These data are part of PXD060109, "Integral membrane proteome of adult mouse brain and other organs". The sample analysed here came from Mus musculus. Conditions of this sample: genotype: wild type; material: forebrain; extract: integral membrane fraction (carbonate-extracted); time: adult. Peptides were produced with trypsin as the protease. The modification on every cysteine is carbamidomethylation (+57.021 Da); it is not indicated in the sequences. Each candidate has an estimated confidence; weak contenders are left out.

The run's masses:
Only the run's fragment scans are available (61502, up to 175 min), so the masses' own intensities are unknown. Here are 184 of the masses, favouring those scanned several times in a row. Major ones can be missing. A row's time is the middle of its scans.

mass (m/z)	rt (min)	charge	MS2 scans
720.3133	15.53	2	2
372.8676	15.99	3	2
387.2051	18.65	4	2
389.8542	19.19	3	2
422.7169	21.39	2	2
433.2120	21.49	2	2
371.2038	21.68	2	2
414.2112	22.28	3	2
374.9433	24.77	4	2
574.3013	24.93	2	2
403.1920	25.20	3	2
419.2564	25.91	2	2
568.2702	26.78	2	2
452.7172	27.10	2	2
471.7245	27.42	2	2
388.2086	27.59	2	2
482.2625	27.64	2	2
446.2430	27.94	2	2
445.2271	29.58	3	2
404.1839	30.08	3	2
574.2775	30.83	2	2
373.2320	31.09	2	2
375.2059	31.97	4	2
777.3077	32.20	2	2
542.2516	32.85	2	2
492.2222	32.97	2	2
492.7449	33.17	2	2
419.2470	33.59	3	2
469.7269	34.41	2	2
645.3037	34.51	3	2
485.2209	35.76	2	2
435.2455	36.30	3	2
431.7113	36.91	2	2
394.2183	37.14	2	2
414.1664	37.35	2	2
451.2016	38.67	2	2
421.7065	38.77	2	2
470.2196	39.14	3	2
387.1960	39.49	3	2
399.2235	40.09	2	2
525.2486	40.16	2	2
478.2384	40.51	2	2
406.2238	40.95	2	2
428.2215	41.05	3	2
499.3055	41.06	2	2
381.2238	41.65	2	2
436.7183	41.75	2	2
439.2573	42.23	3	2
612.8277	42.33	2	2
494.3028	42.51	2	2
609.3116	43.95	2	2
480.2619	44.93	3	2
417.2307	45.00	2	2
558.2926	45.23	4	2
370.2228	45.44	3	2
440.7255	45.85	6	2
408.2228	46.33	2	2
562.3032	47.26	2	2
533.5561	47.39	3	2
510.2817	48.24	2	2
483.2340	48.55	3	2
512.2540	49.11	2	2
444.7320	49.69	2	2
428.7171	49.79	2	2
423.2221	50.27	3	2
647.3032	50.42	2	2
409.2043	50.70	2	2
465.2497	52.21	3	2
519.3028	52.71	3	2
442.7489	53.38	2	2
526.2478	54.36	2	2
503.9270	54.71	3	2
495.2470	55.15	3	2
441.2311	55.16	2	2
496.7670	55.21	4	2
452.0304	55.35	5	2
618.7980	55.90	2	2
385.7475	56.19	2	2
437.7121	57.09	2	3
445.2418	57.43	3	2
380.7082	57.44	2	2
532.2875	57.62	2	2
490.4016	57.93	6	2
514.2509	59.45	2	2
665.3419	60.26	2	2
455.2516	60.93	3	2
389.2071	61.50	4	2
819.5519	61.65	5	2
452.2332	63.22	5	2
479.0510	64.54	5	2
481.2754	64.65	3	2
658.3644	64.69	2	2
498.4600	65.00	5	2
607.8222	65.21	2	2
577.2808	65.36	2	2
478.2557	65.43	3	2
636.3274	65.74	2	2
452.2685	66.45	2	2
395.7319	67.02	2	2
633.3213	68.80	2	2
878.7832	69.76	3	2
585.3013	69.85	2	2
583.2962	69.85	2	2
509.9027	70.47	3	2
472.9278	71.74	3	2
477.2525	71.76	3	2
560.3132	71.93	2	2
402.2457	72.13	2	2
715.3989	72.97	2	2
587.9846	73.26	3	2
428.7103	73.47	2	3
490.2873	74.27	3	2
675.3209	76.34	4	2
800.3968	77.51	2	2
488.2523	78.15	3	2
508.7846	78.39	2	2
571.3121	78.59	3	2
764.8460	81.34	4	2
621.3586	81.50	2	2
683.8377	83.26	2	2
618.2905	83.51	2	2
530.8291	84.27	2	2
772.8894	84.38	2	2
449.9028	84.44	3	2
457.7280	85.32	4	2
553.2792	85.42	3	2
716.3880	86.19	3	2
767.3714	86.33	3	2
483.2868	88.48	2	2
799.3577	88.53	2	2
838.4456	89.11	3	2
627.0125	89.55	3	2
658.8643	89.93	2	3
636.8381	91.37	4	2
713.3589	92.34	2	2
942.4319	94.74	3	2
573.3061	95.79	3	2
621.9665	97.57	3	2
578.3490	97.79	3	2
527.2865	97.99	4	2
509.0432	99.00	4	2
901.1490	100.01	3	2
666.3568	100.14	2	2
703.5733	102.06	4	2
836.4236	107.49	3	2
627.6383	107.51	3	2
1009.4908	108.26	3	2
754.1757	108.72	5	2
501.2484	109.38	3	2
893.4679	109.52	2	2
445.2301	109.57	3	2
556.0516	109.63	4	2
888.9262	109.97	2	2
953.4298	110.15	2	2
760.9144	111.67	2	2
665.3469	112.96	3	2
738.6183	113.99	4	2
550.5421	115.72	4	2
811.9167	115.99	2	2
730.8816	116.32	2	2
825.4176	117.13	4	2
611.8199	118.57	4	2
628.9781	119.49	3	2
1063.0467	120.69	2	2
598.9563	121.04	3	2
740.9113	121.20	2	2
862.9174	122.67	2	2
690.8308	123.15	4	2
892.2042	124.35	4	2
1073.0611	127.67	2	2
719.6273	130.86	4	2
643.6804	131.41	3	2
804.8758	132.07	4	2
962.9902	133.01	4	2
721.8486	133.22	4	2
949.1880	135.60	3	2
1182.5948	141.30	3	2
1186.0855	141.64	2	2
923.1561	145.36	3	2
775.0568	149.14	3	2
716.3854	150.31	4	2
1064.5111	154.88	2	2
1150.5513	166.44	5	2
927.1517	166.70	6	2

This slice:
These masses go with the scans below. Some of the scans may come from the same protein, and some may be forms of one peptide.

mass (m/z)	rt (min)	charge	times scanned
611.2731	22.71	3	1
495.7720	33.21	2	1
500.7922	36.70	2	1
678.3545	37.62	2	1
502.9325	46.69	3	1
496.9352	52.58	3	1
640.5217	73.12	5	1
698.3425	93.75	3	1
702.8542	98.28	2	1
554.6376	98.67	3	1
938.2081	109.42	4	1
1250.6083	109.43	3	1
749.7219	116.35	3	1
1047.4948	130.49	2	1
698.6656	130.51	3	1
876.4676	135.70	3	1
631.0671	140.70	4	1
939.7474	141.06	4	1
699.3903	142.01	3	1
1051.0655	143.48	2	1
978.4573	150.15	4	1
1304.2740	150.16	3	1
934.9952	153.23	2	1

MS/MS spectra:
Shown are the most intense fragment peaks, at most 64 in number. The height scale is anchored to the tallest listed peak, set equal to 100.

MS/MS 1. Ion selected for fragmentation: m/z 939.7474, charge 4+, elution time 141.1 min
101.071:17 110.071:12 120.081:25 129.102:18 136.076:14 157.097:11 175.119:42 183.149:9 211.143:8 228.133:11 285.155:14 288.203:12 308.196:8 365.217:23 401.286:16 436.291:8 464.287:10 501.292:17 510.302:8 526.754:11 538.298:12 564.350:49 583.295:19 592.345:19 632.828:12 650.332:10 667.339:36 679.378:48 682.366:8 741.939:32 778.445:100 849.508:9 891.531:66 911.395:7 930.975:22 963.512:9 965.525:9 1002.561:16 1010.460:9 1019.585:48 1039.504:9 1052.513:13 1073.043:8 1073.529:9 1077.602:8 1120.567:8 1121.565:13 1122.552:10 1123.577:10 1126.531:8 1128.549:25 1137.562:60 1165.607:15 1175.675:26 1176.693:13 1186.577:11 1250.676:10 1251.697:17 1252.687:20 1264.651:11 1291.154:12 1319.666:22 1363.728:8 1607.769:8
Sequence: LSTVHEPSSNLVVLEWEHSEPPIGVQIVDYLIR
Chance of being right: 99%
Protein: Astrotactin-1 (Astn1, Q61137)
Peaks accounted for: y(6) 778.445, y(7) 891.531, b(20)²⁺ 1137.562, y(4) 564.350, y(8) 1019.585, y(5) 679.378, y(1) 175.119, b(6) 667.339, y(13)²⁺ 741.939, y(10) 1175.675, b(20)-H2O²⁺ 1128.549, internal PPIG 365.217, b(24)²⁺ 1319.666, b(11)²⁺ 583.295, internal PPIGVQ 592.345, internal GV-CO 129.102, Q immonium 101.071, y(8)-H2O²⁺ 501.292, y(8)-NH3 1002.561, y(3) 401.286, Y immonium 136.076, internal GVQ 285.155, b(10) 1052.513, y(2) 288.203, b(23)²⁺ 1291.154, b(12)²⁺ 632.828, b(5) 538.298, H immonium 110.071, internal NL 228.133, b(10)²⁺ 526.754, internal GV 157.097, b(12) 1264.651, internal PPIGV 464.287, internal PI-CO 183.149, internal PPI 308.196, b(19)²⁺ 1073.043, internal PI 211.143, y(8)²⁺ 510.302, b(13)²⁺ 682.366, b(13) 1363.728

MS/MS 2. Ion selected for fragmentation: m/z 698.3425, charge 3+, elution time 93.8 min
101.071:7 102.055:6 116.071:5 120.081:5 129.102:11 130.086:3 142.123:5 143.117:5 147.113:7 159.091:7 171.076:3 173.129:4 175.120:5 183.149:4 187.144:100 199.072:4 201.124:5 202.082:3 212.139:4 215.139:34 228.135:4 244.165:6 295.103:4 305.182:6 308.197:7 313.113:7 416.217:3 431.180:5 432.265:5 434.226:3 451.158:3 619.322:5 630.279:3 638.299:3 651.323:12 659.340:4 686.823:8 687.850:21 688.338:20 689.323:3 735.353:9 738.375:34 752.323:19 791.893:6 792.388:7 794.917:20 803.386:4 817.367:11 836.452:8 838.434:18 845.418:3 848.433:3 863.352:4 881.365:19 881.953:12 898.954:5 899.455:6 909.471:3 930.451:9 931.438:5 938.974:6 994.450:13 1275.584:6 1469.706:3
Sequence: ESNSSLTGQLAELESDRTR
Chance of being right: 99%
Protein: Coiled-coil domain-containing protein 136 (Ccdc136, Q3TVA9)
Peaks accounted for: y(13)²⁺ 738.375, y(12)²⁺ 687.850, y(14)²⁺ 794.917, y(15)²⁺ 838.434, y(16)²⁺ 881.953, y(17)-NH3²⁺ 930.451, Q immonium 101.071, b(3)-H2O 313.113, y(17)²⁺ 938.974, a(1) 102.055, y(3) 432.265, y(1) 175.120, b(2)-H2O 199.072, y(11)²⁺ 659.340
Probably mixed in: TILSDDWKDAKTDPPIIEGNM(+15.99)ESAK (4+, m/z 698.34): y(1) 147.113, b(2) 215.139, y(3) 305.182, y(4) 434.226, y(7) 752.323, y(8) 881.365, y(9) 994.450

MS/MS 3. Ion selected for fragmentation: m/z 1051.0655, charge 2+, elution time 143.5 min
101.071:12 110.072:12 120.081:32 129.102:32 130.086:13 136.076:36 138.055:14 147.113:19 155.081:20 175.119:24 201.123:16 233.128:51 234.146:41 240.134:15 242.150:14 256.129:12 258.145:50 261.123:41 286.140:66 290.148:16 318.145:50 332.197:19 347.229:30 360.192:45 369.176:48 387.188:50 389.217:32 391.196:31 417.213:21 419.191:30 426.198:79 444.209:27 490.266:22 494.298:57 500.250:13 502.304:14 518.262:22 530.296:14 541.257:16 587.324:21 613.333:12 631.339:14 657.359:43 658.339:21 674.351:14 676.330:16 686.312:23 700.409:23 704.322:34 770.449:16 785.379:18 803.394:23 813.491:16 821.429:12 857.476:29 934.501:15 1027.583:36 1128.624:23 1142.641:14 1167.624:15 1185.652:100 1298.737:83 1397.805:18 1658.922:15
Sequence: (+27.99)-TGVTGPYVLGTGLSLYFLSK
Chance of being right: 65%
Next best: TGVT(+27.99)GPYVLGTGLSLYFLSK - 15%; T(+27.99)GVTGPYVLGTGLSLYFLSK - 5%; other - 15%
Same sequence; the site is what is uncertain.
Protein: ATP synthase peripheral stalk subunit b, mitochondrial (Atp5pb, Q9CQQ7)
Peaks accounted for, assuming the first: y(11) 1185.652, y(12) 1298.737, b(5)-H2O 426.198, b(3) 286.140, y(4) 494.298, internal PY-CO 233.128, a(3) 258.145, b(4) 387.188, internal GPY 318.145, b(4)-H2O 369.176, internal PYV 360.192, y(5) 657.359, y(2) 234.146, internal PY 261.123, y(9) 1027.583, Y immonium 136.076, b(7) 704.322, F immonium 120.081, y(1)-H2O 129.102, internal TGPY 419.191, y(3) 347.229, y(7) 857.476, b(5) 444.209, b(7)-H2O 686.312, y(10) 1128.624, b(8) 803.394, internal GPYV 417.213, internal GP 155.081, y(1) 147.113, y(13) 1397.805, b(8)-H2O 785.379, a(7) 676.330, b(6) 541.257, y(6) 770.449, internal VT 201.123, internal PYVLG 530.296, y(1)-NH3 130.086, internal TGP 256.129

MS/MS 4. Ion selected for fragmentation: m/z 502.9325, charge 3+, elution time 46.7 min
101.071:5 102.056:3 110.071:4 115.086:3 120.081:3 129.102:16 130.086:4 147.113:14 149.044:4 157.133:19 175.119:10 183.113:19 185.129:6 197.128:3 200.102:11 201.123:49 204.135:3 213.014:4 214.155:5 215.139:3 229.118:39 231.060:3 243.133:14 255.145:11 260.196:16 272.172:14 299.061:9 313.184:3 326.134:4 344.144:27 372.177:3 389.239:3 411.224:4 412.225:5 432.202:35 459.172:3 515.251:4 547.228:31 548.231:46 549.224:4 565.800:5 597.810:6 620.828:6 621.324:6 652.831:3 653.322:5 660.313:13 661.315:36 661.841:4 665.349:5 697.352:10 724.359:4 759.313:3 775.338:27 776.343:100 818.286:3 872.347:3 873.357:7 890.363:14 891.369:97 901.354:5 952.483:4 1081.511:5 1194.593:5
Sequence: IAQLEEVKQSSM(+15.99)K
Chance of being right: 90%
Protein: ATP synthase peripheral stalk subunit b, mitochondrial (Atp5pb, Q9CQQ7)
Peaks accounted for: a(2) 157.133, y(1)-H2O 129.102, y(1) 147.113, y(12)²⁺ 697.352, b(2) 185.129, y(10)²⁺ 597.810, y(12)-CH4SO²⁺ 665.349, y(11)-NH3²⁺ 653.322, y(7)²⁺ 412.225, Q immonium 101.071, y(9) 1081.511, y(10) 1194.593, y(6) 724.359, y(1)-NH3 130.086, y(11)²⁺ 661.841, y(8) 952.483, y(11)-H2O²⁺ 652.831, E immonium 102.056, b(3) 313.184
Probably mixed in: LDDLDCPR (2+, m/z 502.23): y(1) 175.119, b(2) 229.118, y(2) 272.172, b(3) 344.144, y(3) 432.202, y(4) 547.228, y(5) 660.313, y(6) 775.338, y(7) 890.363

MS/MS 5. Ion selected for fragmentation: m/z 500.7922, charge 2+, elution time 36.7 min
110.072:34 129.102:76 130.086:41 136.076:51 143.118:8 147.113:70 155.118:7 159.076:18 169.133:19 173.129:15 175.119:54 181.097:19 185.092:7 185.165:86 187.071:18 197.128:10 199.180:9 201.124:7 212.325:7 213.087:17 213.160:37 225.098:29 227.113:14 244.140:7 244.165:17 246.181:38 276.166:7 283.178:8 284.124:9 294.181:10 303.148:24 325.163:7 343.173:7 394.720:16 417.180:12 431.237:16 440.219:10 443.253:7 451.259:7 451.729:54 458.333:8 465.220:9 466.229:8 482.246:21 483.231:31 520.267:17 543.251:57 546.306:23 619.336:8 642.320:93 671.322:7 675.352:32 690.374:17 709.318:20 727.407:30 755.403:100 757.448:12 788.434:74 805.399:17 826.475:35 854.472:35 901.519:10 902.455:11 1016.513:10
Sequence: SRPSDVIVK
Chance of being right: 80%
Next best: other - 20%
Protein: Astrotactin-1 (Astn1, Q61137), if the peptide is right
Peaks accounted for: b(7) 755.403, b(6) 642.320, y(1)-H2O 129.102, y(1) 147.113, b(5) 543.251, y(1)-NH3 130.086, y(2) 246.181, b(8) 854.472, a(8) 826.475, a(7) 727.407, b(2)-NH3 227.113, y(7) 757.448, y(4) 458.333, b(2) 244.140

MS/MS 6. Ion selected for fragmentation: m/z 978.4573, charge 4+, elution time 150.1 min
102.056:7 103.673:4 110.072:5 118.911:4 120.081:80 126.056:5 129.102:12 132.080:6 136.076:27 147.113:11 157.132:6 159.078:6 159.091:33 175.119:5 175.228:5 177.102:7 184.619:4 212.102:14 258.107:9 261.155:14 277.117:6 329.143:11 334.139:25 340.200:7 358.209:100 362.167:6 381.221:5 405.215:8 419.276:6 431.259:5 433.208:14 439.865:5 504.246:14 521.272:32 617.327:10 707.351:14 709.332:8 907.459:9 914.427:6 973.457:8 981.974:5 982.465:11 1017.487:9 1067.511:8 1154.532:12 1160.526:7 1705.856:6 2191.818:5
Sequence: ADFVALLDQFGNHYIQEAVYGFEESCSIWYPNK
Chance of being right: 90%
Protein: Astrotactin-1 (Astn1, Q61137)
Peaks accounted for: y(3) 358.209, F immonium 120.081, W immonium 159.091, y(4) 521.272, Y immonium 136.076, b(3) 334.139, y(2) 261.155, internal PN 212.102, b(4) 433.208, b(5) 504.246, y(5) 707.351, y(1)-H2O 129.102, y(9) 1154.532, internal QEA 329.143, y(1) 147.113, b(6) 617.327, y(7) 907.459, internal QE 258.107, y(8) 1067.511, a(4) 405.215, E immonium 102.056, y(3)-H2O 340.200, y(19)²⁺ 1160.526, a(2) 159.078, internal FE 277.117, H immonium 110.072

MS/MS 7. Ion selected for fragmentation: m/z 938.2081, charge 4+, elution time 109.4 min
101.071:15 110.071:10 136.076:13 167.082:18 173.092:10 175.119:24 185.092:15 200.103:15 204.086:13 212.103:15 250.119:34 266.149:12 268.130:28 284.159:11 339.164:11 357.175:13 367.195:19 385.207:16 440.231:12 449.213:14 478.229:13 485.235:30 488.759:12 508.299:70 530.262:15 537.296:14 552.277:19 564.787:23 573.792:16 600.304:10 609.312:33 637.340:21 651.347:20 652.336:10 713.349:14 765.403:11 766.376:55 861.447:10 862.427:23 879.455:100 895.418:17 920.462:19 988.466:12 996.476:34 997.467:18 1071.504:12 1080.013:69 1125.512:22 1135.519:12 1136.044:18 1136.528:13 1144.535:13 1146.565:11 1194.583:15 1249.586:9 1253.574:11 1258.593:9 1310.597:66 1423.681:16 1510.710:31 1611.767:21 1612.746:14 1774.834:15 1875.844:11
Sequence: NPSGPVVDLPSTAQVEPSVTYTSLGQETEEEPHVR
Chance of being right: 99%
Protein: Solute carrier family 35 member F1 (Slc35f1, Q8BGK5)
Peaks accounted for: b(9) 879.455, y(4) 508.299, y(19)²⁺ 1080.013, y(11) 1310.597, b(8) 766.376, y(8) 996.476, y(13) 1510.710, internal PSTAQ 485.235, y(1) 175.119, b(9)-NH3 862.427, y(9) 1125.512, y(5) 637.340, y(14) 1611.767, b(7) 651.347, b(6) 552.277, internal PS-H2O 167.082, y(7) 895.418, y(12) 1423.681, internal PSVT 385.207, internal AQ 200.103, b(2) 212.103, internal PS 185.092, y(15) 1774.834, Q immonium 101.071, y(20)²⁺ 1144.535, internal QVE 357.175, Y immonium 136.076, internal PSV-H2O 266.149, y(19)-NH3²⁺ 1071.504, y(20)-H2O²⁺ 1135.519, internal PSV 284.159, y(10) 1253.574, b(12)-H2O 1146.565, internal PSGP 339.164, b(9)-H2O 861.447, H immonium 110.071, internal TA 173.092, y(22)-NH3²⁺ 1249.586

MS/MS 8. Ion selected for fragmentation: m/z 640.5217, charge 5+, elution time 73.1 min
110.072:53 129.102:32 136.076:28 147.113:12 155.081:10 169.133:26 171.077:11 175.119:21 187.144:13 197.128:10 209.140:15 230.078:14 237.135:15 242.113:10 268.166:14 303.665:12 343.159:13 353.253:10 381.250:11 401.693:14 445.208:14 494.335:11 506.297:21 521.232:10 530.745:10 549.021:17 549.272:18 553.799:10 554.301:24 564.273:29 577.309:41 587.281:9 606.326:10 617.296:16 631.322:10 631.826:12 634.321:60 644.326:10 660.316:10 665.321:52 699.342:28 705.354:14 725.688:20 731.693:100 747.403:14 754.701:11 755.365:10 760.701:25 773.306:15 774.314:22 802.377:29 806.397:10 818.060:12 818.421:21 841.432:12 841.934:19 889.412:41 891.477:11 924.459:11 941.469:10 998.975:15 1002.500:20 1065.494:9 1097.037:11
Sequence: YKDNIIATSPVDSNHQQATLLSHTSSSQR
Chance of being right: 99%
Protein: Astrotactin-1 (Astn1, Q61137)
Peaks accounted for: y(20)³⁺ 731.693, b(5) 634.321, H immonium 110.072, y(6) 665.321, y(8) 889.412, y(7) 802.377, y(5) 564.273, Y immonium 136.076, y(19)³⁺ 699.342, internal PV-CO 169.133, y(21)³⁺ 760.701, y(1) 175.119, y(9) 1002.500, b(5)-NH3 617.296, y(18)²⁺ 998.975, b(6) 747.403, internal DN 230.078, y(7)²⁺ 401.693, y(8)²⁺ 445.208, internal DNI 343.159, y(23)³⁺ 818.060, y(20)²⁺ 1097.037, y(17)²⁺ 941.469, internal PV 197.128, b(4) 521.232, a(5) 606.326

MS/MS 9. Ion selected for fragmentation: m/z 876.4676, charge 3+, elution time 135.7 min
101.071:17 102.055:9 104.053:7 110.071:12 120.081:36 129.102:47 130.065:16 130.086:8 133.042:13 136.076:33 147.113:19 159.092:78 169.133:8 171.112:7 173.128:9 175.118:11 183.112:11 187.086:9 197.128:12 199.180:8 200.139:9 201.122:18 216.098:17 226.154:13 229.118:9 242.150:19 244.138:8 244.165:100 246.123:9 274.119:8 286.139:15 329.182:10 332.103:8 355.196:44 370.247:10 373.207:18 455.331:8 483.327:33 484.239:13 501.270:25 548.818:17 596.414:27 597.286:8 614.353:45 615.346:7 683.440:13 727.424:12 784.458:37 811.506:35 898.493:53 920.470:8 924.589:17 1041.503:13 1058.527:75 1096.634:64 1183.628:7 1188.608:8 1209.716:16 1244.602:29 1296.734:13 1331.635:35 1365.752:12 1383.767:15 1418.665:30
Sequence: KAGLILSQLGDLSSWCNGLLQEPK
Chance of being right: 99%
Protein: Astrotactin-1 (Astn1, Q61137)
Peaks accounted for: y(2) 244.165, W immonium 159.092, y(9) 1058.527, b(11) 1096.634, y(8) 898.493, y(1)-H2O 129.102, y(5) 614.353, y(3)-H2O 355.196, y(7) 784.458, b(3)-H2O²⁺ 120.081, b(8) 811.506, y(11) 1331.635, b(5) 483.327, y(12) 1418.665, y(10) 1244.602, b(6) 596.414, y(4) 501.270, internal QL 242.150, y(1) 147.113, y(3) 373.207, internal LS 201.122, b(11)²⁺ 548.818, b(9) 924.589, internal SQ 216.098, Q immonium 101.071, b(12) 1209.716, internal LGD 286.139, b(14) 1383.767, y(2)-H2O 226.154, b(7) 683.440, y(4)-NH3 484.239, b(13) 1296.734, C(cam) immonium 133.042, y(9)-NH3 1041.503, y(6) 727.424, b(14)-H2O 1365.752, b(2)-NH3 183.112, internal LSQ 329.182, b(4) 370.247, internal DL 229.118, internal SW-CO 246.123, b(2) 200.139, E immonium 102.055, internal LS-CO 173.128, y(1)-NH3 130.086, a(5) 455.331, internal SW 274.119, internal CNG 332.103, b(22)-H2O²⁺ 1183.628, internal GL 171.112

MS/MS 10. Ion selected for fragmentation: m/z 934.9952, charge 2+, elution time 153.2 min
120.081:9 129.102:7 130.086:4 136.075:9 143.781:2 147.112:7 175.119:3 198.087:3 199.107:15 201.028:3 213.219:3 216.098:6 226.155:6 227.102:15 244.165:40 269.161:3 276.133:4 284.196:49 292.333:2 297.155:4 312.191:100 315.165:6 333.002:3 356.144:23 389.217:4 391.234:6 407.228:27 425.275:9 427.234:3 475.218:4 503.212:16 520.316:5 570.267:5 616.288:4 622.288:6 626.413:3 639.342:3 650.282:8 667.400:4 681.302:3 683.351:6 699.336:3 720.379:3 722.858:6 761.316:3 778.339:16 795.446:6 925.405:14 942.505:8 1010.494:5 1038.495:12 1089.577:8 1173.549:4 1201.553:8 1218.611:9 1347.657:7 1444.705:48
Sequence: (+27.99)-LGLIPEEFFQFLYPK
Chance of being right: 85%
Next best: other - 15%
Protein: ATP synthase peripheral stalk subunit b, mitochondrial (Atp5pb, Q9CQQ7)
Peaks accounted for: b(3) 312.191, a(3) 284.196, y(11) 1444.705, y(2) 244.165, y(3) 407.228, internal PEE 356.144, internal PEEF 503.212, internal PEEFFQ 778.339, internal PE 227.102, b(2) 199.107, Y immonium 136.075, b(4) 425.275, y(9) 1218.611, F immonium 120.081, internal PEEFF 650.282, y(7) 942.505, y(8) 1089.577, y(10) 1347.657, y(1)-H2O 129.102, y(1) 147.112, y(2)-H2O 226.155, y(6) 795.446, y(11)²⁺ 722.858, y(4) 520.316, internal FFQF 570.267, y(3)-H2O 389.217, internal FQ 276.133, y(1)-NH3 130.086

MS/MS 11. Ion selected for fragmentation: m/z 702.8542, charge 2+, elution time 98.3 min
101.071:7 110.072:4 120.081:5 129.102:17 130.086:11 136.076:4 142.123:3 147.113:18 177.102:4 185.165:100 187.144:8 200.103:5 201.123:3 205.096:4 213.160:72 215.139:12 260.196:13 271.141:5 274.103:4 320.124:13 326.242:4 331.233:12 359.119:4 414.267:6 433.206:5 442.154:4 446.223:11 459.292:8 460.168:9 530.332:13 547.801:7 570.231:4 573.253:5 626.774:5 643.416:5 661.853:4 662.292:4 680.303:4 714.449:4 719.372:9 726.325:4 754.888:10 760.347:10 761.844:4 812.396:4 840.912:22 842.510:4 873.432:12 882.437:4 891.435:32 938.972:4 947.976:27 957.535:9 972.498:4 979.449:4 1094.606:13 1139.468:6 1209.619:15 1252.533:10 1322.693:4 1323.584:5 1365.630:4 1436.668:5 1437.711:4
Sequence: GFDLVLGEQPSDK
Chance of being right: 90%
Protein: Astrotactin-1 (Astn1, Q61137)
Peaks accounted for: y(1) 147.113, y(1)-H2O 129.102, b(3) 320.124, y(8) 873.432, y(1)-NH3 130.086, y(4) 446.223, y(7) 760.347, Q immonium 101.071, F immonium 120.081, b(4) 433.206, y(9) 972.498, b(2) 205.096, a(2) 177.102

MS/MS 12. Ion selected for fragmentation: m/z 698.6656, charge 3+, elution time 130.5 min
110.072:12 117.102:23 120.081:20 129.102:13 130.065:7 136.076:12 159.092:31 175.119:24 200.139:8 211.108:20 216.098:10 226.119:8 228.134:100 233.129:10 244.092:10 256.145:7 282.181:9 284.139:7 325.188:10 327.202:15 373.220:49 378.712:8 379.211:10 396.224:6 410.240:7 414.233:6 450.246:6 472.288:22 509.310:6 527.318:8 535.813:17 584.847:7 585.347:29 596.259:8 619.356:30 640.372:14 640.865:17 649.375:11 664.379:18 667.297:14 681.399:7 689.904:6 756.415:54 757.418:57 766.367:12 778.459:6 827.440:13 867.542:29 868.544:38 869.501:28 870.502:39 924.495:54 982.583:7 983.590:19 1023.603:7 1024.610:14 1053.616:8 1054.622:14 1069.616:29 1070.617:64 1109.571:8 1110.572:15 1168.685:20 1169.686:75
Sequence: NEWGTNQGPWPYTIFQR
Chance of being right: 90%
Protein: Astrotactin-1 (Astn1, Q61137)
Peaks accounted for: y(7) 924.495, W immonium 159.092, y(1) 175.119, F immonium 120.081, y(5) 664.379, y(8) 1110.572, y(6) 827.440, Y immonium 136.076, a(2) 216.098, b(2) 244.092, y(3) 450.246

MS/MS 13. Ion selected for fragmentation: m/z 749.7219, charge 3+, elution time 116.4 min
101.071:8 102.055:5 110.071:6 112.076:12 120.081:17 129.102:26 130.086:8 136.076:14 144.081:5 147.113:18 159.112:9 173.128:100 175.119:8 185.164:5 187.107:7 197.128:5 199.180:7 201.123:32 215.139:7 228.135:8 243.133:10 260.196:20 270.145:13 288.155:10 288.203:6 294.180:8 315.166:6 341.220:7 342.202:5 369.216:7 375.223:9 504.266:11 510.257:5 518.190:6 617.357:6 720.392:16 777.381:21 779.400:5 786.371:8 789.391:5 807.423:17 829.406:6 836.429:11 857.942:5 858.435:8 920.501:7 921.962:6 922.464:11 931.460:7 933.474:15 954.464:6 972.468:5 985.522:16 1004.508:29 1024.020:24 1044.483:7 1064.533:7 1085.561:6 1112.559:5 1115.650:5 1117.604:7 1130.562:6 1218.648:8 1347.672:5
Sequence: SISVQQEKETIAK(+27.99)CIEDLK
Chance of being right: 90%
Protein: ATP synthase peripheral stalk subunit b, mitochondrial (Atp5pb, Q9CQQ7)
Peaks accounted for: a(2) 173.128, b(2) 201.123, y(8) 1004.508, y(1)-H2O 129.102, y(17)²⁺ 1024.020, y(6) 777.381, y(2) 260.196, y(1) 147.113, y(7) 933.474, b(3)-H2O 270.145, y(15)-NH3²⁺ 922.464, y(4) 504.266, b(3) 288.155, internal IE 243.133, internal SV-CO 159.112, y(3) 375.223, internal VQ 228.135, Q immonium 101.071, y(1)-NH3 130.086, y(14)-NH3²⁺ 858.435, y(10) 1218.648, y(9) 1117.604, internal TI 215.139, internal SV 187.107, b(4)-H2O 369.216, internal IAK(+27.99) 341.220, internal CIED 518.190, b(10) 1130.562, y(5) 617.357, y(15)-H2O²⁺ 921.962, internal SVQ 315.166, b(10)-H2O 1112.559, internal TI-H2O 197.128, y(11) 1347.672, y(14)-H2O²⁺ 857.942, E immonium 102.055

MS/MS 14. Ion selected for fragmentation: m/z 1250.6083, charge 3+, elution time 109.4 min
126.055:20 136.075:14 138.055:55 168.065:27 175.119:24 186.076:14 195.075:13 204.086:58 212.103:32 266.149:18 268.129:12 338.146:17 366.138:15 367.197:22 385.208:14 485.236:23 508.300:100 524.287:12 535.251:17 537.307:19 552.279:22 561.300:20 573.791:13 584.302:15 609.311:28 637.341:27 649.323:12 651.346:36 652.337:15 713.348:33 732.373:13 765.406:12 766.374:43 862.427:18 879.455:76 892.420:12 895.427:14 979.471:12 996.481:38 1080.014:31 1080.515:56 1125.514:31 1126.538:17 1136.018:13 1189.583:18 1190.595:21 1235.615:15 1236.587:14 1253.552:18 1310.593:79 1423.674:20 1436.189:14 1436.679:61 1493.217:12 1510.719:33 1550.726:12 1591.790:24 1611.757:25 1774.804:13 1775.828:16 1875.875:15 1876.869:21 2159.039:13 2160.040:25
The same neutral mass as scan 7, in a different charge state and at about the same time. Shared peaks include scan 7's y(8), y(9), y(11), y(12), y(13), y(14), y(15) and y(19)²⁺.
Sequence: NPSGPVVDLPSTAQVEPSVTYTSLGQETEEEPHVR
Chance of being right: 99%
Protein: Solute carrier family 35 member F1 (Slc35f1, Q8BGK5)
Peaks accounted for: y(4) 508.300, y(11) 1310.593, b(9) 879.455, y(19)²⁺ M+1 1080.515, b(8) 766.374, y(8) 996.481, b(7) 651.346, y(13) 1510.719, b(2) 212.103, y(9) 1125.514, y(19)²⁺ 1080.014, y(5) 637.341, y(19) M+1 2160.040, y(14) 1611.757, b(16) 1591.790, y(1) 175.119, internal PSTAQ 485.236, b(6) 552.279, y(16) M+1 1876.869, y(12) 1423.674, internal PSGPVV 537.307, b(9)-NH3 862.427, b(6)-NH3 535.251, b(4)-H2O 338.146, b(13) 1235.615, y(16) 1875.875, internal PSTAQV 584.302, y(7) 895.427, internal PSVT 385.208, Y immonium 136.075, y(26)²⁺ 1436.189, b(2)-NH3 195.075, y(15) 1774.804, y(19) 2159.039, y(20)-NH3²⁺ 1136.018, y(17)-NH3²⁺ 979.471, internal PSVTYT 649.323

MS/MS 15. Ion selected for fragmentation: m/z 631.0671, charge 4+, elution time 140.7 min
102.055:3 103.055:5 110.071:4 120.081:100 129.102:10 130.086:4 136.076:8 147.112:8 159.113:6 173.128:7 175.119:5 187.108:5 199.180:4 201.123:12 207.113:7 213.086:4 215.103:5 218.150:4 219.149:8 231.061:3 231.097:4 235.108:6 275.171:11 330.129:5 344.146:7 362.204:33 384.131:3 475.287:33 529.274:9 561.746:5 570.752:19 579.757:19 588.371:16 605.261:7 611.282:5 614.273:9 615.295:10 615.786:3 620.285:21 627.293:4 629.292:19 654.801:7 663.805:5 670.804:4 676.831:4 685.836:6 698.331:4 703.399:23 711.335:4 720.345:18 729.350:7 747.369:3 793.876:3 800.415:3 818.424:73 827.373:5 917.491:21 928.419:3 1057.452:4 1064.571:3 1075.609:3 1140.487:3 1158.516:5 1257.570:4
Sequence: MDHSKVETETVLSFVDDIISGAK
Chance of being right: 99%
Protein: Astrotactin-1 (Astn1, Q61137)
Peaks accounted for: F immonium 120.081, y(8) 818.424, y(4) 362.204, y(5) 475.287, y(7) 703.399, y(9) 917.491, b(11)-H2O²⁺ 620.285, b(10)-H2O²⁺ 570.752, b(10)²⁺ 579.757, b(11)²⁺ 629.292, b(13)-H2O²⁺ 720.345, y(6) 588.371, y(2)-NH3 201.123, y(3) 275.171, y(1)-H2O 129.102, y(1) 147.112, internal DDI 344.146, internal SF-CO 207.113, b(13)²⁺ 729.350, b(12)²⁺ 685.836, internal SF 235.108, internal VDD 330.129, internal VD-CO 187.108, internal VD 215.103, b(7) 827.373, b(10) 1158.516, b(12)-H2O²⁺ 676.831, y(1)-NH3 130.086, internal ET-H2O 213.086, b(9) 1057.452, b(11) 1257.570, b(6) 698.331, internal ET 231.097, H immonium 110.071, y(2) 218.150, b(3) 384.131, b(10)-H2O 1140.487, y(10) 1064.571, b(8) 928.419, b(14)-H2O²⁺ 793.876, y(8)-H2O 800.415, internal DD 231.061, E immonium 102.055

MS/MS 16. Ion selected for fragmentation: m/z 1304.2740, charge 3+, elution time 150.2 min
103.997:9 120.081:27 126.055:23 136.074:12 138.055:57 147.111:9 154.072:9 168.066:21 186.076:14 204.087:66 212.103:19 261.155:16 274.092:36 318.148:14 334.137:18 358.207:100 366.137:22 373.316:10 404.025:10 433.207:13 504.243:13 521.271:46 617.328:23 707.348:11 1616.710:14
Same neutral mass as scan 6, in a different charge state and at about the same time. Recurring here: scan 6's b(4), b(5), b(6), y(1), y(2), y(3), y(4) and y(5).
Sequence: ADFVALLDQFGNHYIQEAVYGFEESCSIWYPNK
Chance of being right: 90%
Protein: Astrotactin-1 (Astn1, Q61137)
Peaks accounted for: y(3) 358.207, y(4) 521.271, F immonium 120.081, b(6) 617.328, internal PN 212.103, b(3) 334.137, y(2) 261.155, y(13) 1616.710, b(4) 433.207, b(5) 504.243, Y immonium 136.074, y(5) 707.348, y(1) 147.111

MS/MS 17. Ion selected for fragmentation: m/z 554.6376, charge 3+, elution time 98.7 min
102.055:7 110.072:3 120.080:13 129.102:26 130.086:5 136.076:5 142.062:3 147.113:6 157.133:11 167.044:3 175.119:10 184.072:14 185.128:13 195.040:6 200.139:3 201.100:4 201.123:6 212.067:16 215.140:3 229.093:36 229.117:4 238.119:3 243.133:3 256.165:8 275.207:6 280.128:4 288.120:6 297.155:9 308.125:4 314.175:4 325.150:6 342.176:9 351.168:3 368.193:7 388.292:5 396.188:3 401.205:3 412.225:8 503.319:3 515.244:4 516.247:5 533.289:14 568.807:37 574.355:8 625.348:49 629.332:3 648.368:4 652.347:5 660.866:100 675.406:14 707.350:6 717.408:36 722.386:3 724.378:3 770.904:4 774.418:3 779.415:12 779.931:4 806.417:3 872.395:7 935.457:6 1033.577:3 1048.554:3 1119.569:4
Sequence: NNIALALEVTYRER
Chance of being right: 99%
Protein: ATP synthase peripheral stalk subunit b, mitochondrial (Atp5pb, Q9CQQ7)
Peaks accounted for: y(11)²⁺ 660.866, y(10)²⁺ 625.348, y(9)²⁺ 568.807, y(12)²⁺ 717.408, b(2) 229.093, b(2)-NH3 212.067, y(8)²⁺ 533.289, internal IA 185.128, internal IA-CO 157.133, y(1) 175.119, b(3) 342.176, y(6)²⁺ 412.225, internal ALA 256.165, E immonium 102.055, y(5)-NH3 707.350, b(3)-NH3 325.150, internal VT 201.123, y(7)-NH3 935.457, Y immonium 136.076, y(11)-NH3²⁺ 652.347, a(2) 201.100, y(9)-NH3 1119.569, internal EV 229.117, y(6)-NH3 806.417, internal LE 243.133, b(4)-NH3 396.188, internal LE-CO 215.140, y(5) 724.378

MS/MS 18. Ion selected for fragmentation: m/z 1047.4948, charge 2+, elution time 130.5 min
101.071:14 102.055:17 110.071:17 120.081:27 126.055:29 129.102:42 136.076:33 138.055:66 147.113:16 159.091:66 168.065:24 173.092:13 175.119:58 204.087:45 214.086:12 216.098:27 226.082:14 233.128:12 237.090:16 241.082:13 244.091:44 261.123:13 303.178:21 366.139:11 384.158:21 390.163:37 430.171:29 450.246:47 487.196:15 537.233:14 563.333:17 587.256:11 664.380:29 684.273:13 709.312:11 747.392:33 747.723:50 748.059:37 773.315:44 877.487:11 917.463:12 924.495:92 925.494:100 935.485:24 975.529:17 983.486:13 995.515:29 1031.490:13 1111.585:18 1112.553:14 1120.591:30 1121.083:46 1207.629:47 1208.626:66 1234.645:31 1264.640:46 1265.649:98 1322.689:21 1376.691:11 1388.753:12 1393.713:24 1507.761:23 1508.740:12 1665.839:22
Same neutral mass as scan 12, in a different charge state and at about the same time. The peaks in common include scan 12's b(2), y(1), y(3), y(5) and y(7).
Sequence: NEWGTNQGPWPYTIFQR
Chance of being right: 99%
Protein: Astrotactin-1 (Astn1, Q61137)
Peaks accounted for: y(7) M+1 925.494, y(7) 924.495, W immonium 159.091, y(9) M+1 1208.626, y(1) 175.119, y(3) 450.246, y(9) 1207.629, y(10) 1264.640, b(2) 244.091, Y immonium 136.076, y(5) 664.380, b(3) 430.171, F immonium 120.081, a(2) 216.098, y(2) 303.178, y(4) 563.333, E immonium 102.055, b(4) 487.196, Q immonium 101.071, b(2)-H2O 226.082, b(6)-H2O 684.273

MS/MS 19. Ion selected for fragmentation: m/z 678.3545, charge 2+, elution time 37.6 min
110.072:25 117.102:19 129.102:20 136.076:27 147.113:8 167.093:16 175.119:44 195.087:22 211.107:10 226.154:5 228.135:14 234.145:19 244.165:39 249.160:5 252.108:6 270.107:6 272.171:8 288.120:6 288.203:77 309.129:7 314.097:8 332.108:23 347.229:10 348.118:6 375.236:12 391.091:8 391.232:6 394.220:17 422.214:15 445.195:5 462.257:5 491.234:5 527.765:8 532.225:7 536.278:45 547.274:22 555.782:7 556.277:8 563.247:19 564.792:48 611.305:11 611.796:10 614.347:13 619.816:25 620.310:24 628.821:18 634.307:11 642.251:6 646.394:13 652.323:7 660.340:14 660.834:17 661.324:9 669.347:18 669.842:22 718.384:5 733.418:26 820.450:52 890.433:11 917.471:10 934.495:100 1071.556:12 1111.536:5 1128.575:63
Sequence: VQGHNSSGTLSIR
Chance of being right: 99%
Protein: Astrotactin-1 (Astn1, Q61137)
Peaks accounted for: y(9) 934.495, y(2) 288.203, y(11) 1128.575, y(8) 820.450, y(11)²⁺ 564.792, y(10)²⁺ 536.278, y(1) 175.119, y(7) 733.418, y(12)-H2O²⁺ 619.816, H immonium 110.072, y(12)-NH3²⁺ 620.310, p-NH3²⁺ 669.842, internal GH 195.087, y(12)²⁺ 628.821, p-H2O²⁺ 669.347, a(4) 394.220, internal GH-CO 167.093, b(4) 422.214, b(2) 228.135, y(6) 646.394, y(3) 375.236, y(10) 1071.556, b(2)-NH3 211.107, y(9)-NH3 917.471, y(11)-NH3²⁺ 556.277, y(10)-NH3²⁺ 527.765, y(11)-H2O²⁺ 555.782, internal GHN 309.129, internal HN 252.108

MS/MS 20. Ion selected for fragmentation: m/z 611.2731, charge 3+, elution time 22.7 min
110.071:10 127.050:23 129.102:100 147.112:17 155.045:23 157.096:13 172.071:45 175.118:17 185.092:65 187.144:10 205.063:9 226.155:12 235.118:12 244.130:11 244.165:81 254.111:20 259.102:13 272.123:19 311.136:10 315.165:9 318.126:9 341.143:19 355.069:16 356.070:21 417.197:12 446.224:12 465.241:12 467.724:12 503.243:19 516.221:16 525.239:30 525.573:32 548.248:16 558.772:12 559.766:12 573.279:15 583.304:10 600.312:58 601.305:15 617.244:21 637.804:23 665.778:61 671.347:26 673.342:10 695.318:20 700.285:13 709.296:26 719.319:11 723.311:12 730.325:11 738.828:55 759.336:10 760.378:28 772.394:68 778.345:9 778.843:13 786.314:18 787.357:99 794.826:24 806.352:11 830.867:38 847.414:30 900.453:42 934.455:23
Sequence: GNSPSDESEERERDPK
Chance of being right: 99%
Protein: Astrotactin-1 (Astn1, Q61137)
Peaks accounted for: y(1)-H2O 129.102, y(13)²⁺ 787.357, y(2) 244.165, y(12)²⁺ 738.828, b(2) 172.071, y(14)²⁺ 830.867, y(13)³⁺ M+1 525.573, y(13)³⁺ 525.239, b(14)²⁺ 794.826, b(2)-NH3 155.045, y(10)²⁺ 637.804, y(11)²⁺ 695.318, internal SPS-H2O 254.111, internal SPS 272.123, b(14)-NH3²⁺ 786.314, y(1) 147.112, y(9)²⁺ 573.279, b(3) 259.102, y(13)-NH3²⁺ 778.843, y(2)-H2O 226.155, y(7)²⁺ 465.241, y(12)-NH3²⁺ 730.325, y(13)-H2O²⁺ 778.345

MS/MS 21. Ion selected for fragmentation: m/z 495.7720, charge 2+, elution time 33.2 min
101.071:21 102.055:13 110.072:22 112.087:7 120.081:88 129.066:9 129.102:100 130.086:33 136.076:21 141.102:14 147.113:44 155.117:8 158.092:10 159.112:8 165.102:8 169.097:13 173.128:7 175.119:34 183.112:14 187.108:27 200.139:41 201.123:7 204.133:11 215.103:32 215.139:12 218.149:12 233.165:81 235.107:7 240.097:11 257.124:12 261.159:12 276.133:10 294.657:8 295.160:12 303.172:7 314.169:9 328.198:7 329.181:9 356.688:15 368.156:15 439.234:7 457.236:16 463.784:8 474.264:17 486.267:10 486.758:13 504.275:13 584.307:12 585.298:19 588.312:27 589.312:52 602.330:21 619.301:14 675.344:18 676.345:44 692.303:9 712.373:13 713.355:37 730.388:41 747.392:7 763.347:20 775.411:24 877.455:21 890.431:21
Sequence: LFQQQQAK
Chance of being right: 99%
Protein: Dixin (Dixdc1, Q80Y83)
Peaks accounted for: y(1)-H2O 129.102, F immonium 120.081, a(2) 233.165, y(1) 147.113, y(6) 730.388, y(2)-H2O 200.139, y(6)-NH3 713.355, y(1)-NH3 130.086, y(7) 877.455, y(5) 602.330, Q immonium 101.071, y(5)-NH3 585.298, y(4) 474.264, y(4)-NH3 457.236, p-H2O²⁺ 486.758, y(2) 218.149, b(2) 261.159, y(3)-NH3 329.181, y(3)-H2O 328.198, y(7)²⁺ 439.234, y(2)-NH3 201.123

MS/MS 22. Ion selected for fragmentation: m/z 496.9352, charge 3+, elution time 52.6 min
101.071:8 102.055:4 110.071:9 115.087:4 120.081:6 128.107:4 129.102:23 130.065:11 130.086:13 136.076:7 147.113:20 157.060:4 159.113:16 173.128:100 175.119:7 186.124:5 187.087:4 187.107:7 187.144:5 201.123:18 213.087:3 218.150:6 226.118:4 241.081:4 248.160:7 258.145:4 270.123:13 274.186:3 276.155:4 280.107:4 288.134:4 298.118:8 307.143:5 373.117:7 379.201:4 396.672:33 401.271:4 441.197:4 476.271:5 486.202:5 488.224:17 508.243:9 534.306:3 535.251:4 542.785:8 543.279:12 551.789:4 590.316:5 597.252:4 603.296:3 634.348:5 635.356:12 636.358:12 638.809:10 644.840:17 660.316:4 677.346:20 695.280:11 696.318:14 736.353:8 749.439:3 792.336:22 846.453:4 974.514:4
Compared with scan 13, this peptide measures about 758.36 Da lighter. Shared peaks include scan 13's b(2) and y(1). Shifted by that mass, divided by the ion's charge: scan 13's y(17)²⁺ to 644.840 (y(11)²⁺ here).
Sequence: SISVQQEKET(+27.99)IAK
Chance of being right: 75%
Next best: SISVQQEK(+27.99)ETIAK - 5%; other - 20%
Same sequence; the site is what is uncertain.
Protein: ATP synthase peripheral stalk subunit b, mitochondrial (Atp5pb, Q9CQQ7)
Peaks accounted for, assuming the first: a(2) 173.128, y(1)-H2O 129.102, y(1) 147.113, b(2) 201.123, y(11)²⁺ 644.840, y(1)-NH3 130.086, y(9)-NH3²⁺ 543.279, y(9)-H2O²⁺ 542.785, Q immonium 101.071, y(2) 218.150, E immonium 102.055, y(7) 846.453, y(9)²⁺ 551.789, y(8) 974.514

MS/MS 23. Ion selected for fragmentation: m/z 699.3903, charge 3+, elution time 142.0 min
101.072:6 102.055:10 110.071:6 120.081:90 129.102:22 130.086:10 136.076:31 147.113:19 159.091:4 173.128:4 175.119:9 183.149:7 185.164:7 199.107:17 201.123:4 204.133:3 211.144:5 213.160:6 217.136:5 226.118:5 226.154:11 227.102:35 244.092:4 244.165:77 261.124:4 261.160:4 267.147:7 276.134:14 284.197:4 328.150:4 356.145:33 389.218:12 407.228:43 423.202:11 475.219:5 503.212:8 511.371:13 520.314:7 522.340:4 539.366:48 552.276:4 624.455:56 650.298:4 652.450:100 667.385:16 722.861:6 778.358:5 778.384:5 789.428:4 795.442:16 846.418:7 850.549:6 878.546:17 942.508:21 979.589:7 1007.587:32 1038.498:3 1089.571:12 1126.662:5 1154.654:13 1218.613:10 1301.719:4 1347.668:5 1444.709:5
Relative to scan 10, this peptide measures about 227.17 Da heavier. Shared peaks include scan 10's y(4), y(6), y(7), y(8), y(9), y(10), y(11) and y(11)²⁺. Shifted by that mass: scan 10's b(3) to 539.366 (b(5) here), b(4) to 652.450 (b(6) here).
Sequence: VRLGLIPEEFFQFLYPK
Chance of being right: 99%
Protein: ATP synthase peripheral stalk subunit b, mitochondrial (Atp5pb, Q9CQQ7)
Peaks accounted for: b(6) 652.450, b(2)-NH3²⁺ 120.081, y(2) 244.165, a(6) 624.455, b(5) 539.366, y(3) 407.228, internal PE 227.102, internal PEE 356.145, b(9) 1007.587, Y immonium 136.076, y(1)-H2O 129.102, y(7) 942.508, y(1) 147.113, internal PE-CO 199.107, b(8) 878.546, y(6) 795.442, y(5) 667.385, internal FQ 276.134, a(5) 511.371, b(10) 1154.654, y(8) 1089.571, y(3)-H2O 389.218, internal FFQ 423.202, y(2)-H2O 226.154, y(1)-NH3 130.086, y(9) 1218.613, E immonium 102.055, internal PEEF 503.212, y(4) 520.314, a(9) 979.589, internal IP-CO 183.149, a(8) 850.549, Q immonium 101.072, y(11)²⁺ 722.861, internal IP 211.144, a(10) 1126.662, y(10) 1347.668, y(11) 1444.709, internal FL 261.160, b(5)-NH3 522.340, internal YP 261.124, b(11) 1301.719, internal LGL 284.197

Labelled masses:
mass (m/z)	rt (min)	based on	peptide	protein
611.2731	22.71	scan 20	GNSPSDESEERERDPK	Astn1
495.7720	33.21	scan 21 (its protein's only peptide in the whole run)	LFQQQQAK	Dixdc1 (rests on one peptide)
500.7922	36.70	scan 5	SRPSDVIVK (uncertain)	Astn1, if the peptide is right
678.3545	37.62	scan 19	VQGHNSSGTLSIR	Astn1
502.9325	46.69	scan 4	IAQLEEVKQSSM(+15.99)K	Atp5pb
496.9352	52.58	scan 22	SISVQQEKET(+27.99)IAK (site uncertain)	Atp5pb
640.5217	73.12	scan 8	YKDNIIATSPVDSNHQQATLLSHTSSSQR	Astn1
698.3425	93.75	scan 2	ESNSSLTGQLAELESDRTR	Ccdc136
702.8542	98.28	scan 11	GFDLVLGEQPSDK	Astn1
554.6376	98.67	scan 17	NNIALALEVTYRER	Atp5pb
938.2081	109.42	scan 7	NPSGPVVDLPSTAQVEPSVTYTSLGQETEEEPHVR	Slc35f1
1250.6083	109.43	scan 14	NPSGPVVDLPSTAQVEPSVTYTSLGQETEEEPHVR	Slc35f1
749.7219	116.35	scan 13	SISVQQEKETIAK(+27.99)CIEDLK	Atp5pb
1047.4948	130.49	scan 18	NEWGTNQGPWPYTIFQR	Astn1
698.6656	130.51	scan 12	NEWGTNQGPWPYTIFQR	Astn1
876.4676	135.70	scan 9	KAGLILSQLGDLSSWCNGLLQEPK	Astn1
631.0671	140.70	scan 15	MDHSKVETETVLSFVDDIISGAK	Astn1
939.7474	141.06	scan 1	LSTVHEPSSNLVVLEWEHSEPPIGVQIVDYLIR	Astn1
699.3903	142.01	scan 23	VRLGLIPEEFFQFLYPK	Atp5pb
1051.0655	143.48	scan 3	(+27.99)-TGVTGPYVLGTGLSLYFLSK (site uncertain)	Atp5pb
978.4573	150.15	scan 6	ADFVALLDQFGNHYIQEAVYGFEESCSIWYPNK	Astn1
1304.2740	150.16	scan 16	ADFVALLDQFGNHYIQEAVYGFEESCSIWYPNK	Astn1
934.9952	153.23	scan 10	(+27.99)-LGLIPEEFFQFLYPK	Atp5pb

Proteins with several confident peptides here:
- Scans 1, 6, 8, 9, 11, 12, 15, 16, 18, 19 and 20: 9 peptides of Astrotactin-1 (Astn1, Q61137). These scans cover residues 222-234, 301-329, 509-538, 851-883, 899-914, 1036-1068, 1076-1098 and 1225-1248 of its 1302 residues. Scan 5 may belong here too.
- Scans 3, 4, 10, 13, 17, 22 and 23: 7 peptides of ATP synthase peripheral stalk subunit b, mitochondrial (Atp5pb, Q9CQQ7). These scans cover residues 54-90, 132-144, 172-185 and 226-244 of its 256 residues.